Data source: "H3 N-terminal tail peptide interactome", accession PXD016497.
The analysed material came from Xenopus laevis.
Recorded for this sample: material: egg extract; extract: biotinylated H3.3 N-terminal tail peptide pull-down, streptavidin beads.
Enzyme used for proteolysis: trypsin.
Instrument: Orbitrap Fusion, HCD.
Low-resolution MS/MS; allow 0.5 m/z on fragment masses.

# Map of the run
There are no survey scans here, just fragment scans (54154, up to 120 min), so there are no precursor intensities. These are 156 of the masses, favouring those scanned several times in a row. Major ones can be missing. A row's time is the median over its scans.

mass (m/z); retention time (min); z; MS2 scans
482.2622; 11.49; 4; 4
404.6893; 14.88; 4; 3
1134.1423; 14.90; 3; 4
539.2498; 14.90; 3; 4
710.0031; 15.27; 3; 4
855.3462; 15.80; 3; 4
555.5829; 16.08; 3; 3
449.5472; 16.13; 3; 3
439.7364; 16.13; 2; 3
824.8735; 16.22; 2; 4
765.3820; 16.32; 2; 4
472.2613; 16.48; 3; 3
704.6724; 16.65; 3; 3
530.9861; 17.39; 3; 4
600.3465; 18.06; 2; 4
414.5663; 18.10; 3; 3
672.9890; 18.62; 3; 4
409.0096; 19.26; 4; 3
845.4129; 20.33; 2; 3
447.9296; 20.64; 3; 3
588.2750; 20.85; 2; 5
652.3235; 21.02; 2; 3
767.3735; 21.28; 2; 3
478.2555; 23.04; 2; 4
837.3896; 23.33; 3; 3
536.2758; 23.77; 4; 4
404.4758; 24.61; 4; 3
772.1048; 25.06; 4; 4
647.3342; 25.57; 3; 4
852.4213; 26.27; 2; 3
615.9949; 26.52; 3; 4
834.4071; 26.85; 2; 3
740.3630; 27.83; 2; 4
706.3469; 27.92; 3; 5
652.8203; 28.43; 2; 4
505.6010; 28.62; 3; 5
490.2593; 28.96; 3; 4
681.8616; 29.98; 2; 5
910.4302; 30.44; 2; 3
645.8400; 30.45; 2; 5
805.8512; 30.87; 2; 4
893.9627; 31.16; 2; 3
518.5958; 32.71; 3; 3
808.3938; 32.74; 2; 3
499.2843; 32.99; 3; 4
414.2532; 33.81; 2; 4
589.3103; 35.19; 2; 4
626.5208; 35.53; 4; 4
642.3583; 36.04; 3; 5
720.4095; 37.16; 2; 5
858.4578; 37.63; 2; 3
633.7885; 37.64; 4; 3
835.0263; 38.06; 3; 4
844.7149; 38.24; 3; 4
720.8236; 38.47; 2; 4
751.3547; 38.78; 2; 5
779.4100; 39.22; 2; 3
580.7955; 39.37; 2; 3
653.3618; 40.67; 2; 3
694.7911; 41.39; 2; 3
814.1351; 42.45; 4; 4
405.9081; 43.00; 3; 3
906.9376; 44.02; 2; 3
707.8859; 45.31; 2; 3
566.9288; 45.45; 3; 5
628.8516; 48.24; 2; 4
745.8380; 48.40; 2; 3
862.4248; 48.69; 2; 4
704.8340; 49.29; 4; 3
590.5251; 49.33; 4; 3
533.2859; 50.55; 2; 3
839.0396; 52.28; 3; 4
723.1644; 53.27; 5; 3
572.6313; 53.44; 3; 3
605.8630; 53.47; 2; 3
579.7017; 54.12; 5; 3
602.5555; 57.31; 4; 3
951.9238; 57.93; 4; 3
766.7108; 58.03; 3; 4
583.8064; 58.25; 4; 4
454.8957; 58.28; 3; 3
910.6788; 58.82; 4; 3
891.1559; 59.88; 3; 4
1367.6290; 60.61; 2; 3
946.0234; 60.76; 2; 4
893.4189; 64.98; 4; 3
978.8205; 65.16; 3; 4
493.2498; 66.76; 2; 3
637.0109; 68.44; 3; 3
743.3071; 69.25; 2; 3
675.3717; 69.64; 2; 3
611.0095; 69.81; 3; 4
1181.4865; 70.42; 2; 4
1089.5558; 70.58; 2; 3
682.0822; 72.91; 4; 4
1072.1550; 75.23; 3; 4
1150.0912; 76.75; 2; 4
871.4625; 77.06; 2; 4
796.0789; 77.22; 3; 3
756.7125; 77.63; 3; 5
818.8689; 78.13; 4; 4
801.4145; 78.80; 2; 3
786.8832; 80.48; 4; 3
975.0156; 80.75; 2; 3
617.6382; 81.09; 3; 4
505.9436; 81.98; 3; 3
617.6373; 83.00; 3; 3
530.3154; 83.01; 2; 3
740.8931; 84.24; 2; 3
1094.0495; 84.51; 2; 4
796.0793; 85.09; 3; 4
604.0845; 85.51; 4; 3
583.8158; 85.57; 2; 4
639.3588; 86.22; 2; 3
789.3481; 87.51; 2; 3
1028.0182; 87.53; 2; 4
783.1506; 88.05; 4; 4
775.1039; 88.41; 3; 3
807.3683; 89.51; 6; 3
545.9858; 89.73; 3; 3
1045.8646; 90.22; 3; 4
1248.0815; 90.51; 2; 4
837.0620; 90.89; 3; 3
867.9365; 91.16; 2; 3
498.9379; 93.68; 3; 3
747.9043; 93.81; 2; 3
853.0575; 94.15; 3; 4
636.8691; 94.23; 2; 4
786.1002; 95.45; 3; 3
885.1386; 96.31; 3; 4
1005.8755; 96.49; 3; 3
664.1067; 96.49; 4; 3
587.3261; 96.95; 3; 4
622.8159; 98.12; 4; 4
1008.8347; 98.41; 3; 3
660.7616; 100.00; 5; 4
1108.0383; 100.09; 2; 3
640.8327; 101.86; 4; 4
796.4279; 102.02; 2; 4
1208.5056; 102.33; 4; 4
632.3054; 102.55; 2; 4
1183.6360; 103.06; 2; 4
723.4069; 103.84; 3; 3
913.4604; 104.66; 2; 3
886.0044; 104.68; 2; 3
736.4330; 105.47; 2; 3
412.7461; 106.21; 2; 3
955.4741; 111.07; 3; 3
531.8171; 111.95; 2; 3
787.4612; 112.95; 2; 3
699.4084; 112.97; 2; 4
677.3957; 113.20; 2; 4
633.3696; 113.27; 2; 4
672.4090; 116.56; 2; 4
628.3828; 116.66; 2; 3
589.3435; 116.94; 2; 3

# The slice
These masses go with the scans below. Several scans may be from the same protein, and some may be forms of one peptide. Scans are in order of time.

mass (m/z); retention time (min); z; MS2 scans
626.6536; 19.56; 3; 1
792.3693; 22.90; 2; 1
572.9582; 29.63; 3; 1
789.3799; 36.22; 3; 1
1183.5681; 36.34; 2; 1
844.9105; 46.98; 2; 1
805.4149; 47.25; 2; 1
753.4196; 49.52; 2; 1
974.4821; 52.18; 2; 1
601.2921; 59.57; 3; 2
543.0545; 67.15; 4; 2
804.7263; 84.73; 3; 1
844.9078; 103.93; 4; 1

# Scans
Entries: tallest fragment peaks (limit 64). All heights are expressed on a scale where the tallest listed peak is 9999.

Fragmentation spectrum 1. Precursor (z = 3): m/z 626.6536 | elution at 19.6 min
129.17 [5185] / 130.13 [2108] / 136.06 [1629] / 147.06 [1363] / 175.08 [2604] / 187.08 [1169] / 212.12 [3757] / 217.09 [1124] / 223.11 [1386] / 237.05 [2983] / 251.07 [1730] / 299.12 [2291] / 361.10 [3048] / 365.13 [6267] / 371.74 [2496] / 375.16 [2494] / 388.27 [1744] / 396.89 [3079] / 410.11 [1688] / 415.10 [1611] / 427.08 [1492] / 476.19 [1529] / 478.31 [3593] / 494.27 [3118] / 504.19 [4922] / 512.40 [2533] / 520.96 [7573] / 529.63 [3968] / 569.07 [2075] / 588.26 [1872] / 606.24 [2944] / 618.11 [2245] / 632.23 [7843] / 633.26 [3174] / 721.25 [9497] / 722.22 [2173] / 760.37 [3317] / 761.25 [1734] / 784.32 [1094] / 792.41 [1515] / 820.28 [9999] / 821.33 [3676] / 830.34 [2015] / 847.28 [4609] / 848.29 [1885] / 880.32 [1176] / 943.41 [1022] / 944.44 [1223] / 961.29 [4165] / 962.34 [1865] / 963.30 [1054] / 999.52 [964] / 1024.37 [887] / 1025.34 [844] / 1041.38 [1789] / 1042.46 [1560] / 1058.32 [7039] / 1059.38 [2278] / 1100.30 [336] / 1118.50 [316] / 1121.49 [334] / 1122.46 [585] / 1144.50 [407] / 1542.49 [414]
Peak labels: 820.28 = b(7), 721.25 = b(6), 632.23 = y(5), 1058.32 = y(9), 365.13 = b(3), 504.19 = y(4), 847.28 = y(7), 961.29 = y(8), 529.63 = y(9)^2, 821.33 = b(7) isotope, 478.31 = b(4), 760.37 = y(6), 633.26 = y(5) isotope, 361.10 = b(6)^2, 606.24 = b(5), 175.08 = y(1), 375.16 = y(3), 1059.38 = y(9) isotope, 722.22 = b(6) isotope, 830.34 = y(7)-NH3, 848.29 = y(7) isotope, 588.26 = b(5)-H2O, 962.34 = y(8) isotope, 1041.38 = y(9)-NH3, 761.25 = y(6) isotope, 943.41 = y(8)-H2O, 1118.50 = b(10)
Suggested sequence: VQHIQDVPNSQQETVR
Reliability: 0.99

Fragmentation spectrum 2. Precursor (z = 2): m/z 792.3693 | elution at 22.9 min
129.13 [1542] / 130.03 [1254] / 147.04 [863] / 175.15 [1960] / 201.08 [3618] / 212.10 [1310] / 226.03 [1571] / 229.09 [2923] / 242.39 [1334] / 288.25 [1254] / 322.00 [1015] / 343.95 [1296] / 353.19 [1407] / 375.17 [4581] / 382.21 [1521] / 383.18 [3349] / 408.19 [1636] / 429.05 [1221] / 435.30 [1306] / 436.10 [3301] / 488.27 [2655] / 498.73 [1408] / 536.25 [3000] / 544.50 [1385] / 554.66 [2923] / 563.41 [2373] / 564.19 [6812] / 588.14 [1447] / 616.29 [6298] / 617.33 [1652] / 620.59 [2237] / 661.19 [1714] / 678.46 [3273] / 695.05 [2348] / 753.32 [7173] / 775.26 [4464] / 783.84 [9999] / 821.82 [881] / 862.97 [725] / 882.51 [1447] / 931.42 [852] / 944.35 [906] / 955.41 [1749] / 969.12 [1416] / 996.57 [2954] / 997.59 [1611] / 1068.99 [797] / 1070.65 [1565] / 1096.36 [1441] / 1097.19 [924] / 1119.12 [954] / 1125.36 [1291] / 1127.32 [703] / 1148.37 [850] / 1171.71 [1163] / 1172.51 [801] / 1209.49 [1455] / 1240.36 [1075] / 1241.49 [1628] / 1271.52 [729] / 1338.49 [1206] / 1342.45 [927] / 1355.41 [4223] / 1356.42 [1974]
Peak labels: 753.32 = y(6), 616.29 = y(5), 375.17 = y(3), 1355.41 = y(11), 201.08 = a(2), 678.46 = y(11)^2, 996.57 = y(8), 229.09 = b(2), 488.27 = y(4), 563.41 = y(9)^2, 1356.42 = y(11) isotope, 175.15 = y(1), 617.33 = y(5) isotope, 997.59 = y(8) isotope, 1209.49 = b(10), 588.14 = b(5), 882.51 = y(7), 1096.36 = b(9), 498.73 = y(8)^2, 343.95 = b(3), 1125.36 = y(9), 288.25 = y(2), 1338.49 = y(11)-NH3, 1240.36 = y(10), 1097.19 = b(9) isotope
Suggested sequence: VEDDENEHQLSLR
Reliability: 0.99

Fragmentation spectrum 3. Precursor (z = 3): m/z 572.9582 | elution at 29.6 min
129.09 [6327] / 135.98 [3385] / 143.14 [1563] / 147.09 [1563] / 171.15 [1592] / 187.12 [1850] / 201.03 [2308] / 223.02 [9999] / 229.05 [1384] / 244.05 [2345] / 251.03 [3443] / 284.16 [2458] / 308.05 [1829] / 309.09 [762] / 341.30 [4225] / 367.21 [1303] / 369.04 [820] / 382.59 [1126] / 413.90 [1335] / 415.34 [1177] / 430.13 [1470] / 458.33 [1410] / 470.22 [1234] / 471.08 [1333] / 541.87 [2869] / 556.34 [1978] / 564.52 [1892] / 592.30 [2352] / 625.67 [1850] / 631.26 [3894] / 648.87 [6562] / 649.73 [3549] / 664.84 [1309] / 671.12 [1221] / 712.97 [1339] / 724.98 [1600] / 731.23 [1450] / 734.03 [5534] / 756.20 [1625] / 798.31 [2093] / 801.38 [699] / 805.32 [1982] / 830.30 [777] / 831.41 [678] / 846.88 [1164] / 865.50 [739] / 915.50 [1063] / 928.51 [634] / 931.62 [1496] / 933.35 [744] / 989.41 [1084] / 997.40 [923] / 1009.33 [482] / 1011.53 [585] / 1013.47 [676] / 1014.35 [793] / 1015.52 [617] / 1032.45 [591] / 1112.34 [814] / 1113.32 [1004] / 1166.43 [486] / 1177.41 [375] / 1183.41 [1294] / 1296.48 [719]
Peak labels: 223.02 = a(2), 648.87 = y(12)^2, 129.09 = y(1)-H2O, 734.03 = y(14)^2, 251.03 = b(2), 135.98 = immonium Y, 284.16 = y(2), 592.30 = y(11)^2, 798.31 = y(7), 308.05 = b(3), 724.98 = y(14)-H2O^2, 147.09 = y(1), 1183.41 = y(11), 997.40 = y(9), 1112.34 = y(10), 1296.48 = y(12), 1166.43 = y(11)-NH3
Suggested sequence: SYGILADAKDDVGQHK
Reliability: 0.98

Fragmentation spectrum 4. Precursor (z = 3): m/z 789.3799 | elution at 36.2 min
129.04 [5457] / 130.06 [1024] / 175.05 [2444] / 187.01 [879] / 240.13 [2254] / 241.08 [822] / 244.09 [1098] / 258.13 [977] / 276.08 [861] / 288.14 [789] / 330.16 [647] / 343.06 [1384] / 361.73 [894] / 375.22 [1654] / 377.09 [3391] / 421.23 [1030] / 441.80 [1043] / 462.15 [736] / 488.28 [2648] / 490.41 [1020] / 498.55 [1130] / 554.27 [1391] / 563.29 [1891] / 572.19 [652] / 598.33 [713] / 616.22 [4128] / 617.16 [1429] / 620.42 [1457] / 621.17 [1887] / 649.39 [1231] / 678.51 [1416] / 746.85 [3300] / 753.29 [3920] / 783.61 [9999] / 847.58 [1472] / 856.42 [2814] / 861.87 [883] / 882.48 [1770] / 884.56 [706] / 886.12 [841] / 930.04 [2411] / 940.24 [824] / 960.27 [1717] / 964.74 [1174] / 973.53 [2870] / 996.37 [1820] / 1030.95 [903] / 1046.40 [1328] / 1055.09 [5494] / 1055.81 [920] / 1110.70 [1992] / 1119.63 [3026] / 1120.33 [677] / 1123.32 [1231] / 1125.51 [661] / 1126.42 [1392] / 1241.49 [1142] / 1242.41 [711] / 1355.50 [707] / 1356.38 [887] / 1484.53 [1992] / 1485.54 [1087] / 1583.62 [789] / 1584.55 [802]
Relative to scan 2, the neutral mass is about 782.39 Da heavier. Recurring here: that scan's y(3), y(4), y(5), y(6), y(9), y(9)^2, y(11) and y(11)^2. Moved by the same mass: that scan's b(3) to 1126.42 (b(9) here).
Peak labels: 783.61 = prec-H2O^3, 1055.09 = y(17)^2, 616.22 = y(5), 753.29 = y(6), 377.09 = y(6)^2, 746.85 = y(18)^3, 1119.63 = y(18)^2, 973.53 = y(16)^2, 856.42 = y(14)^2, 488.28 = y(4), 175.05 = y(1), 930.04 = y(15)^2, 240.13 = b(2)-H2O, 1110.70 = y(18)-H2O^2, 1484.53 = y(12) or b(12), 563.29 = y(9)^2, 996.37 = y(8) or b(16)^2, 882.48 = y(7) or b(7), 375.22 = y(3), 847.58 = y(14)-H2O^2, 617.16 = y(5) isotope, 678.51 = y(11)^2, 1126.42 = b(9), 649.39 = y(16)^3, 1241.49 = b(10), 441.80 = b(7)^2 or y(7)^2, 421.23 = b(3), 258.13 = b(2), 1030.95 = b(17)-H2O^2, 940.24 = b(15)^2, 1584.55 = y(13) isotope, 288.14 = y(2), 1583.62 = y(13), 598.33 = y(5)-H2O, 1242.41 = b(10) isotope, 1355.50 = y(11), 1125.51 = y(9)
Suggested sequence: KEYSFKVEDDENEHQLSLR
Reliability: 0.99

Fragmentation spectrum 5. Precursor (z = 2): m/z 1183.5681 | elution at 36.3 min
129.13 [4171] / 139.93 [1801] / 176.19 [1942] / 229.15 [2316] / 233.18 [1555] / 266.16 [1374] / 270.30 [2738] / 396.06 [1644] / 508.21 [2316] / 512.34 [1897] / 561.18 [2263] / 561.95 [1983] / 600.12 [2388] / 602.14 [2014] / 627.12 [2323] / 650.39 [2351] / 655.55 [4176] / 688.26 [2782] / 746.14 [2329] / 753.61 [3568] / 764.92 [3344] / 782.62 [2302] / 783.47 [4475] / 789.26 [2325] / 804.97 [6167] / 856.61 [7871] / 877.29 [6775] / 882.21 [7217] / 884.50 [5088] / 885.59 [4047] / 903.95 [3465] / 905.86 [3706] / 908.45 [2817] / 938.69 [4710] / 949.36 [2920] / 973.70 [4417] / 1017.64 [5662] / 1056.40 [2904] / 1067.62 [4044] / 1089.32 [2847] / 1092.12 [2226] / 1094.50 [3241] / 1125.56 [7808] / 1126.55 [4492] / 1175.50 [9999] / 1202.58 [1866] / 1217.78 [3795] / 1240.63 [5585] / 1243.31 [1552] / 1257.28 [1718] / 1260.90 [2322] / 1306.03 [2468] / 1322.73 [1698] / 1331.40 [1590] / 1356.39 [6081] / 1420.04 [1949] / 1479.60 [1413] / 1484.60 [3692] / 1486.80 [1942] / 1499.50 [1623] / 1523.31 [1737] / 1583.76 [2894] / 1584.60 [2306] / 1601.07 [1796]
Same neutral mass as scan 4, in a different charge state and at about the same time. Recurring here: scan 4's y(6), y(9), y(13), y(14)^2 and y(16)^2.
Peak labels: 1175.50 = prec-NH3^2, 856.61 = y(14)^2, 1125.56 = y(9), 882.21 = y(7) or b(7), 1240.63 = y(10), 783.47 = b(6), 973.70 = y(16)^2, 655.55 = b(5), 1484.60 = y(12), 753.61 = y(6), 1583.76 = y(13), 270.30 = y(2)-H2O, 508.21 = b(4), 1584.60 = y(13) isotope
Suggested sequence: KEYSFKVEDDENEHQLSLR
Reliability: 0.99

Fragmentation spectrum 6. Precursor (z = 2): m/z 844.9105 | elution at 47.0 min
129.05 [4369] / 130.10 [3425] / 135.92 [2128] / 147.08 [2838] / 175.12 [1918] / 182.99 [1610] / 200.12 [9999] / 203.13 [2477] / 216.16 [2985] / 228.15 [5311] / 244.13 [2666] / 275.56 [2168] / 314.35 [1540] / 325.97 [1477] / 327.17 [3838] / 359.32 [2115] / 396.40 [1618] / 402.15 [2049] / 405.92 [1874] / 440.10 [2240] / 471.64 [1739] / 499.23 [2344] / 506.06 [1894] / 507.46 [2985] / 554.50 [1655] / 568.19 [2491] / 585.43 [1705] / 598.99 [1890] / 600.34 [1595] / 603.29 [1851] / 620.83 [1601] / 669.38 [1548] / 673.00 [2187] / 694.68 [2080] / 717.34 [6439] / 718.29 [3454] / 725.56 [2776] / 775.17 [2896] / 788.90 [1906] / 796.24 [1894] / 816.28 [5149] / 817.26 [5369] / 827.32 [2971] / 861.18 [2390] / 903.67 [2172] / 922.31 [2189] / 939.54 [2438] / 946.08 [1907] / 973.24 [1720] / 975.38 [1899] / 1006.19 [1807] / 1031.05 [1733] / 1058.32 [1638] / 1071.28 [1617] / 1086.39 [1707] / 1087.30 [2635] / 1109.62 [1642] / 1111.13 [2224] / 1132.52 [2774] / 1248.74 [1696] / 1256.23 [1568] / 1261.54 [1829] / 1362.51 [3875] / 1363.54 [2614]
Peak labels: 200.12 = a(2), 717.34 = y(6), 228.15 = b(2), 129.05 = y(1)-H2O, 1362.51 = y(12), 327.17 = b(3), 718.29 = y(6) isotope, 147.08 = y(1), 1132.52 = y(10), 1363.54 = y(12) isotope, 135.92 = immonium Y, 603.29 = y(5)-NH3, 1261.54 = y(11)
Suggested sequence: NLVTEDNADPNPYVK
Reliability: 0.99

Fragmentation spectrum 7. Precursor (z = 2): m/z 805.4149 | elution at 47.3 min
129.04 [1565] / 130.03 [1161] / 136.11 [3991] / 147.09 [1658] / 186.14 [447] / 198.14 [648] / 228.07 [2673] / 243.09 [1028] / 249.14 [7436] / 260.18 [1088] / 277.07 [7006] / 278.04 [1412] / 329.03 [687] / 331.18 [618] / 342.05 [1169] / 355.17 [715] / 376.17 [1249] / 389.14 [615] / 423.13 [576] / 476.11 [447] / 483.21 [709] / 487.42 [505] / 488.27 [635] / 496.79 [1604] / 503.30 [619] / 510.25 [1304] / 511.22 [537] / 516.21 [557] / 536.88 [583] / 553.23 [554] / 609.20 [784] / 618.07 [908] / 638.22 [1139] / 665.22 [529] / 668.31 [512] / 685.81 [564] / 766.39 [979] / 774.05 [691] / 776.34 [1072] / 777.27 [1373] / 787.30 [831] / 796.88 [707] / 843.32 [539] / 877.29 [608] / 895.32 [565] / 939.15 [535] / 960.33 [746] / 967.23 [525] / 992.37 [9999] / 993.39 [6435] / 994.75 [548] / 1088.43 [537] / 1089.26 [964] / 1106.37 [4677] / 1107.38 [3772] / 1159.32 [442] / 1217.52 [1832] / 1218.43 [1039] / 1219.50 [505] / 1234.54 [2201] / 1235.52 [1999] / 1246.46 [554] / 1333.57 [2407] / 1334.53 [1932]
Peak labels: 992.37 = y(8), 249.14 = a(2), 277.07 = b(2), 993.39 = y(8) isotope, 1106.37 = y(9), 1107.38 = y(9) isotope, 1333.57 = y(11), 1234.54 = y(10), 1235.52 = y(10) isotope, 1334.53 = y(11) isotope, 1217.52 = y(10)-NH3, 147.09 = y(1), 496.79 = y(8)^2, 129.04 = y(1)-H2O, 510.25 = y(4), 376.17 = b(3), 638.22 = y(5), 260.18 = y(2), 1218.43 = y(10)-NH3 isotope, 243.09 = y(2)-NH3, 766.39 = y(6), 618.07 = y(10)^2 or b(5), 877.29 = y(7)-H2O, 423.13 = y(3), 895.32 = y(7), 1088.43 = y(9)-H2O, 511.22 = y(4) isotope
Suggested sequence: YIVQNPEQQSYLK
Reliability: 0.99

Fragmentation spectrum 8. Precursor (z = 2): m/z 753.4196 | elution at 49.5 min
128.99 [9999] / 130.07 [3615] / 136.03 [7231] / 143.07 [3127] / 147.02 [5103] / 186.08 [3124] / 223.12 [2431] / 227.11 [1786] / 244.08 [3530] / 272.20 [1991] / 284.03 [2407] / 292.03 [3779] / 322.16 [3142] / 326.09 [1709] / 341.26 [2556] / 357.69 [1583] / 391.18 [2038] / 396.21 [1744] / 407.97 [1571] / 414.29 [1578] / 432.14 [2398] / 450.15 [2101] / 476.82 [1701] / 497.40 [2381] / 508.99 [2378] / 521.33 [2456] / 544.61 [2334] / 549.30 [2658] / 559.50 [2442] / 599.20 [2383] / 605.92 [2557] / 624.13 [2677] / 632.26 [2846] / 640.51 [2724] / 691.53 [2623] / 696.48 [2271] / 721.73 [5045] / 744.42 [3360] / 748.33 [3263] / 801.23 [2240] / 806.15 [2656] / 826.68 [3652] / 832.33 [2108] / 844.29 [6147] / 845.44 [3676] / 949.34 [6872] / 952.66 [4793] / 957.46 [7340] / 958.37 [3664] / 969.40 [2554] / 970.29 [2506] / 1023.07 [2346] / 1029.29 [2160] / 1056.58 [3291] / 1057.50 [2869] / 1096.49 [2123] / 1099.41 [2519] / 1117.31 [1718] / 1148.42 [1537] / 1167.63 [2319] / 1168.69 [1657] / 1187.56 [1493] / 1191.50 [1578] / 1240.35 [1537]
Peak labels: 128.99 = y(1)-H2O, 957.46 = y(10), 136.03 = immonium Y, 844.29 = y(9), 147.02 = y(1), 845.44 = y(9) isotope, 958.37 = y(10) isotope, 744.42 = prec-H2O^2, 1056.58 = y(11), 322.16 = b(3), 549.30 = b(5), 521.33 = a(5), 559.50 = y(6), 432.14 = b(4)-H2O, 599.20 = y(7)-NH3, 1167.63 = y(12)-NH3, 450.15 = b(4), 1168.69 = y(12)-NH3 isotope
Suggested sequence: SAYQVIIDGVKGGAK
Reliability: 0.70
Alternatives: other (prob. 0.30)

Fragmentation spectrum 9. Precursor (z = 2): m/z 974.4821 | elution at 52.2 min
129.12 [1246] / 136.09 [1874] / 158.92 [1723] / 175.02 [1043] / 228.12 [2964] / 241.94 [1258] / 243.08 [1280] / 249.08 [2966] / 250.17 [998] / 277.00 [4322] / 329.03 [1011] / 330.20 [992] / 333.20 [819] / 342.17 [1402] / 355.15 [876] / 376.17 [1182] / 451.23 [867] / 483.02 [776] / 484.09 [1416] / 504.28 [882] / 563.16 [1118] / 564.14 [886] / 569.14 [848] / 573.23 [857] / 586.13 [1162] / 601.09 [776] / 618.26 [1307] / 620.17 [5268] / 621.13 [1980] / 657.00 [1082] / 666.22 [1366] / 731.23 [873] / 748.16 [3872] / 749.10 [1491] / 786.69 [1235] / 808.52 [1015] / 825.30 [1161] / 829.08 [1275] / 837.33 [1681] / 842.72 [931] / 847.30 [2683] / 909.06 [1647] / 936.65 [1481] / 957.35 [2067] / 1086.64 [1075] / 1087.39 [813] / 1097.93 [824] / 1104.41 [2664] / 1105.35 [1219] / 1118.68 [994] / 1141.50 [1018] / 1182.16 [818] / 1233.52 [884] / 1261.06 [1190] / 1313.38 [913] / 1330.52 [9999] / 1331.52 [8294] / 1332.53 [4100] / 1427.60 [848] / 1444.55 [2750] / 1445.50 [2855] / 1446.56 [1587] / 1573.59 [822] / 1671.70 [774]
Peak labels: 1330.52 = y(11), 1331.52 = y(11) isotope, 620.17 = y(5), 277.00 = b(2), 748.16 = y(6), 249.08 = a(2), 1445.50 = y(12) isotope, 1444.55 = y(12), 847.30 = y(7), 1104.41 = y(9), 621.13 = y(5) isotope, 749.10 = y(6) isotope, 666.22 = y(11)^2, 618.26 = b(5), 786.69 = y(13)^2, 1105.35 = y(9) isotope, 376.17 = b(3), 563.16 = y(4), 175.02 = y(1), 1233.52 = y(10), 504.28 = b(4), 731.23 = y(6)-NH3, 1087.39 = y(9)-NH3, 601.09 = b(5)-NH3, 1671.70 = y(14)
Suggested sequence: YIVQNPEQEVQGPYQR
Reliability: 0.99

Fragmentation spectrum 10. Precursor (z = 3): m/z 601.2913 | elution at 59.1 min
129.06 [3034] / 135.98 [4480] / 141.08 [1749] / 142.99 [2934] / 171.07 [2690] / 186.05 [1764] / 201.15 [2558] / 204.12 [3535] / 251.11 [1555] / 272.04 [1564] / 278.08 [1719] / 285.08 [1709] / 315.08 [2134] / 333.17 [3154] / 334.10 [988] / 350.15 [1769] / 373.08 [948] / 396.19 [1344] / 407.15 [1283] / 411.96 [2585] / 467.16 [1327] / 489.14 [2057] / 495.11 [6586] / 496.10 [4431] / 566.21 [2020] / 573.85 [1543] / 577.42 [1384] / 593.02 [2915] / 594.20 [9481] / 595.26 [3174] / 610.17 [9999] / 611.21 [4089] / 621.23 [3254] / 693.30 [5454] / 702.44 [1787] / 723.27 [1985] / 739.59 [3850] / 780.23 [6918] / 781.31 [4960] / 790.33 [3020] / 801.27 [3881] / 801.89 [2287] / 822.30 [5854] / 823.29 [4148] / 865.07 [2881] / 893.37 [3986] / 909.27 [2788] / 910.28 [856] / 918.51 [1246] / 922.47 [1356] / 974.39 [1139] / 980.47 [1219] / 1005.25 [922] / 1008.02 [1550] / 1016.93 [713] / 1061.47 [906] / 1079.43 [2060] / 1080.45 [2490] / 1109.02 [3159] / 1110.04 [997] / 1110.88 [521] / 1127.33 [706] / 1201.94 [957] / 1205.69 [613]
Peak labels: 610.17 = y(5), 594.20 = b(5), 780.23 = y(7), 495.11 = b(4), 822.30 = b(7), 693.30 = b(6), 135.98 = immonium Y, 496.10 = y(4), 611.21 = y(5) isotope, 893.37 = b(8), 204.12 = y(2), 595.26 = b(5) isotope, 333.17 = y(3), 129.06 = y(1)-H2O, 909.27 = y(8), 411.96 = b(7)^2, 315.08 = y(3)-H2O, 1079.43 = b(10), 566.21 = a(5), 723.27 = y(6), 186.05 = y(2)-H2O, 467.16 = a(4), 980.47 = y(9), 910.28 = y(8) isotope
Suggested sequence: DELHVVEAEGINYEGK
Reliability: 0.99

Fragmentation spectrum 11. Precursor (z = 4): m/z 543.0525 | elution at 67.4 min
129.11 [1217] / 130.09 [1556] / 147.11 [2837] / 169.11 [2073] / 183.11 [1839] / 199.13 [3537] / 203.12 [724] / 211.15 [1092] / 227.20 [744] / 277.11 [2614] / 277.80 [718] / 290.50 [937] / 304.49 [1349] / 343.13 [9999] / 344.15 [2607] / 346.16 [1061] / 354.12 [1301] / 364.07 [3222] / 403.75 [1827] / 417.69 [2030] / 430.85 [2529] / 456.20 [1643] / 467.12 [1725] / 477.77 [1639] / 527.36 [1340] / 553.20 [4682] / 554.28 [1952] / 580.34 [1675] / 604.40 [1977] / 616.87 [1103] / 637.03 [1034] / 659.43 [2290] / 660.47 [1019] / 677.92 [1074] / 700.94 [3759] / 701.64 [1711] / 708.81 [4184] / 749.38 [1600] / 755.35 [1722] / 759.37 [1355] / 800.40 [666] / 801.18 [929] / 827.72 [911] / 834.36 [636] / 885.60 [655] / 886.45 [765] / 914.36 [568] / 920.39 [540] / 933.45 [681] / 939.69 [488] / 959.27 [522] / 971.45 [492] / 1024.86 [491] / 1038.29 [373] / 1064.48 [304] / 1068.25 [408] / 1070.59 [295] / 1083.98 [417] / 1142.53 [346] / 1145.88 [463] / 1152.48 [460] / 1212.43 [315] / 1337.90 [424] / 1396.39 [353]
Peak labels: 708.81 = y(12)^2, 700.94 = b(12)^2, 147.11 = y(1), 749.38 = b(13)^2, 130.09 = y(1)-NH3, 759.37 = y(13)^2, 527.36 = b(9)^2, 129.11 = y(1)-H2O, 277.80 = b(4)^2, 933.45 = y(16)^2
Suggested sequence: FRLHVTALDYLAPYAKYK
Reliability: 0.25
Alternatives: other (prob. 0.75)

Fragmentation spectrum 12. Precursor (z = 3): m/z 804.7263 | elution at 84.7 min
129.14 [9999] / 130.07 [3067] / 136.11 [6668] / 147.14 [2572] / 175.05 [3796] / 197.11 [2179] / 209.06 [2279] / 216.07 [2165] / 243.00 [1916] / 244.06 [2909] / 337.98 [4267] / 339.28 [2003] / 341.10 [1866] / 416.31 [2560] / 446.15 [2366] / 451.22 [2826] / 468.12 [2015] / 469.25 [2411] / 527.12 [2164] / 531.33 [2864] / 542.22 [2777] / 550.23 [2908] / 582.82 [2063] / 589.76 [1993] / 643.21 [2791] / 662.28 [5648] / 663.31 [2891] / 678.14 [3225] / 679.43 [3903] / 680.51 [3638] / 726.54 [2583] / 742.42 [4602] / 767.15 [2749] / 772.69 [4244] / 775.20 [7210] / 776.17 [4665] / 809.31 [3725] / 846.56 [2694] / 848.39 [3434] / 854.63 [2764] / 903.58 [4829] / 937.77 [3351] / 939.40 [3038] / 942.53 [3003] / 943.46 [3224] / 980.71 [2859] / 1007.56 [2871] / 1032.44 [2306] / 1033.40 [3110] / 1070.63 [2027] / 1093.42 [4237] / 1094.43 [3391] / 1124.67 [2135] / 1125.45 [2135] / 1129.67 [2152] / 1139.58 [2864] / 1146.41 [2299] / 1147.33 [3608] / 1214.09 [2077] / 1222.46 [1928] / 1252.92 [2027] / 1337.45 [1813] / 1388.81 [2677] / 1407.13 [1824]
Peak labels: 775.20 = y(6), 662.28 = y(5), 903.58 = y(7), 776.17 = y(6) isotope, 337.98 = b(3), 175.05 = y(1), 809.31 = b(7), 678.14 = b(6), 550.23 = b(5), 663.31 = y(5) isotope, 531.33 = y(4), 451.22 = b(4), 416.31 = y(3), 1032.44 = y(8), 1146.41 = y(9), 209.06 = b(2)
Suggested sequence: AHELVQMESQLNEQLMDQIR
Reliability: 0.99

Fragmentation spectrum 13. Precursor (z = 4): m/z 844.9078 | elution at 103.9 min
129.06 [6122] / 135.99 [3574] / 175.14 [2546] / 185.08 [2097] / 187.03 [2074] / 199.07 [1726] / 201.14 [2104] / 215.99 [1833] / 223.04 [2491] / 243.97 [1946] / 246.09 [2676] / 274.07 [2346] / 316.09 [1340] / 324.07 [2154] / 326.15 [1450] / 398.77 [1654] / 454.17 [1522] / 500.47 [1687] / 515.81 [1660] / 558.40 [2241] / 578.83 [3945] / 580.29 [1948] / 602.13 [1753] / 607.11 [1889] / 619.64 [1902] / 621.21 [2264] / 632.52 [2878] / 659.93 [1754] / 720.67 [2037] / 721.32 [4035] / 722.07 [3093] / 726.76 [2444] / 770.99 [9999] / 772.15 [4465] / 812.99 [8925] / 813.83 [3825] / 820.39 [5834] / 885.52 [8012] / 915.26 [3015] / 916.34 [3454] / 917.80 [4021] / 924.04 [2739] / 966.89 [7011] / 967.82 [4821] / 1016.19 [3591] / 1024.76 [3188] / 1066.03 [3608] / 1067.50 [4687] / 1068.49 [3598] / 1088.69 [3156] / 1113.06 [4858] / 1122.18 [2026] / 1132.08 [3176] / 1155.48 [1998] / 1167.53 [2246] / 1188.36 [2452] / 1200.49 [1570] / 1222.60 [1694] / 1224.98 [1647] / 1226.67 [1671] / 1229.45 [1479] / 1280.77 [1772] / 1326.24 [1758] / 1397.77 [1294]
Peak labels: 770.99 = y(13)^2, 966.89 = y(16)^2, 820.39 = y(14)^2, 1067.50 = y(18)^2, 721.32 = y(12)^2, 578.83 = y(9)^2, 135.99 = immonium Y, 915.26 = b(8), 246.09 = y(2), 175.14 = y(1), 558.40 = b(10)^2 or b(5), 324.07 = b(3), 187.03 = b(2), 243.97 = b(4)^2, 1222.60 = y(21)-H2O^2, 1226.67 = b(11)-NH3
Suggested sequence: DAHYALEDLSQSDYEVVGLDWTIRPQEAR
Reliability: 0.90

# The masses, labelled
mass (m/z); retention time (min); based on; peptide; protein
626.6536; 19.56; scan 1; VQHIQDVPNSQQETVR; pof1b.L
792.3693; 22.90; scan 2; VEDDENEHQLSLR; npm1
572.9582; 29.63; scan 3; SYGILADAKDDVGQHK; api5-a
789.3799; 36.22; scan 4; KEYSFKVEDDENEHQLSLR; npm1
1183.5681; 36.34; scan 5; KEYSFKVEDDENEHQLSLR; npm1
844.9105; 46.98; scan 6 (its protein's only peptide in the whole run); NLVTEDNADPNPYVK; pik3c2a.L (rests on one peptide)
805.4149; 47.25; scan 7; YIVQNPEQQSYLK; pof1b.L
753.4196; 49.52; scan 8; SAYQVIIDGVKGGAK (uncertain); api5-a, if the peptide is right
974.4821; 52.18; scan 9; YIVQNPEQEVQGPYQR; pof1b.L
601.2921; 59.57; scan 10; DELHVVEAEGINYEGK; npm1
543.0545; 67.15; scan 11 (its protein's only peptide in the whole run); FRLHVTALDYLAPYAKYK (only a guess); nip7, if the peptide is right (rests on one peptide)
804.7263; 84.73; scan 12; AHELVQMESQLNEQLMDQIR; ercc6l.L
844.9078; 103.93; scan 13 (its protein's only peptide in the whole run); DAHYALEDLSQSDYEVVGLDWTIRPQEAR; urod.S (rests on one peptide)

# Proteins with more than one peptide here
- Scans 1, 7 and 9: 3 peptides of Protein POF1B isoform X1 (pof1b.L, A0A8J1LI08). These scans cover residues 146-161, 249-264 and 291-303 of its 725 residues.
- Scans 2, 4, 5 and 10: 3 peptides of Nucleophosmin (npm1, P07222). These scans cover residues 29-47 and 57-72 of its 299 residues.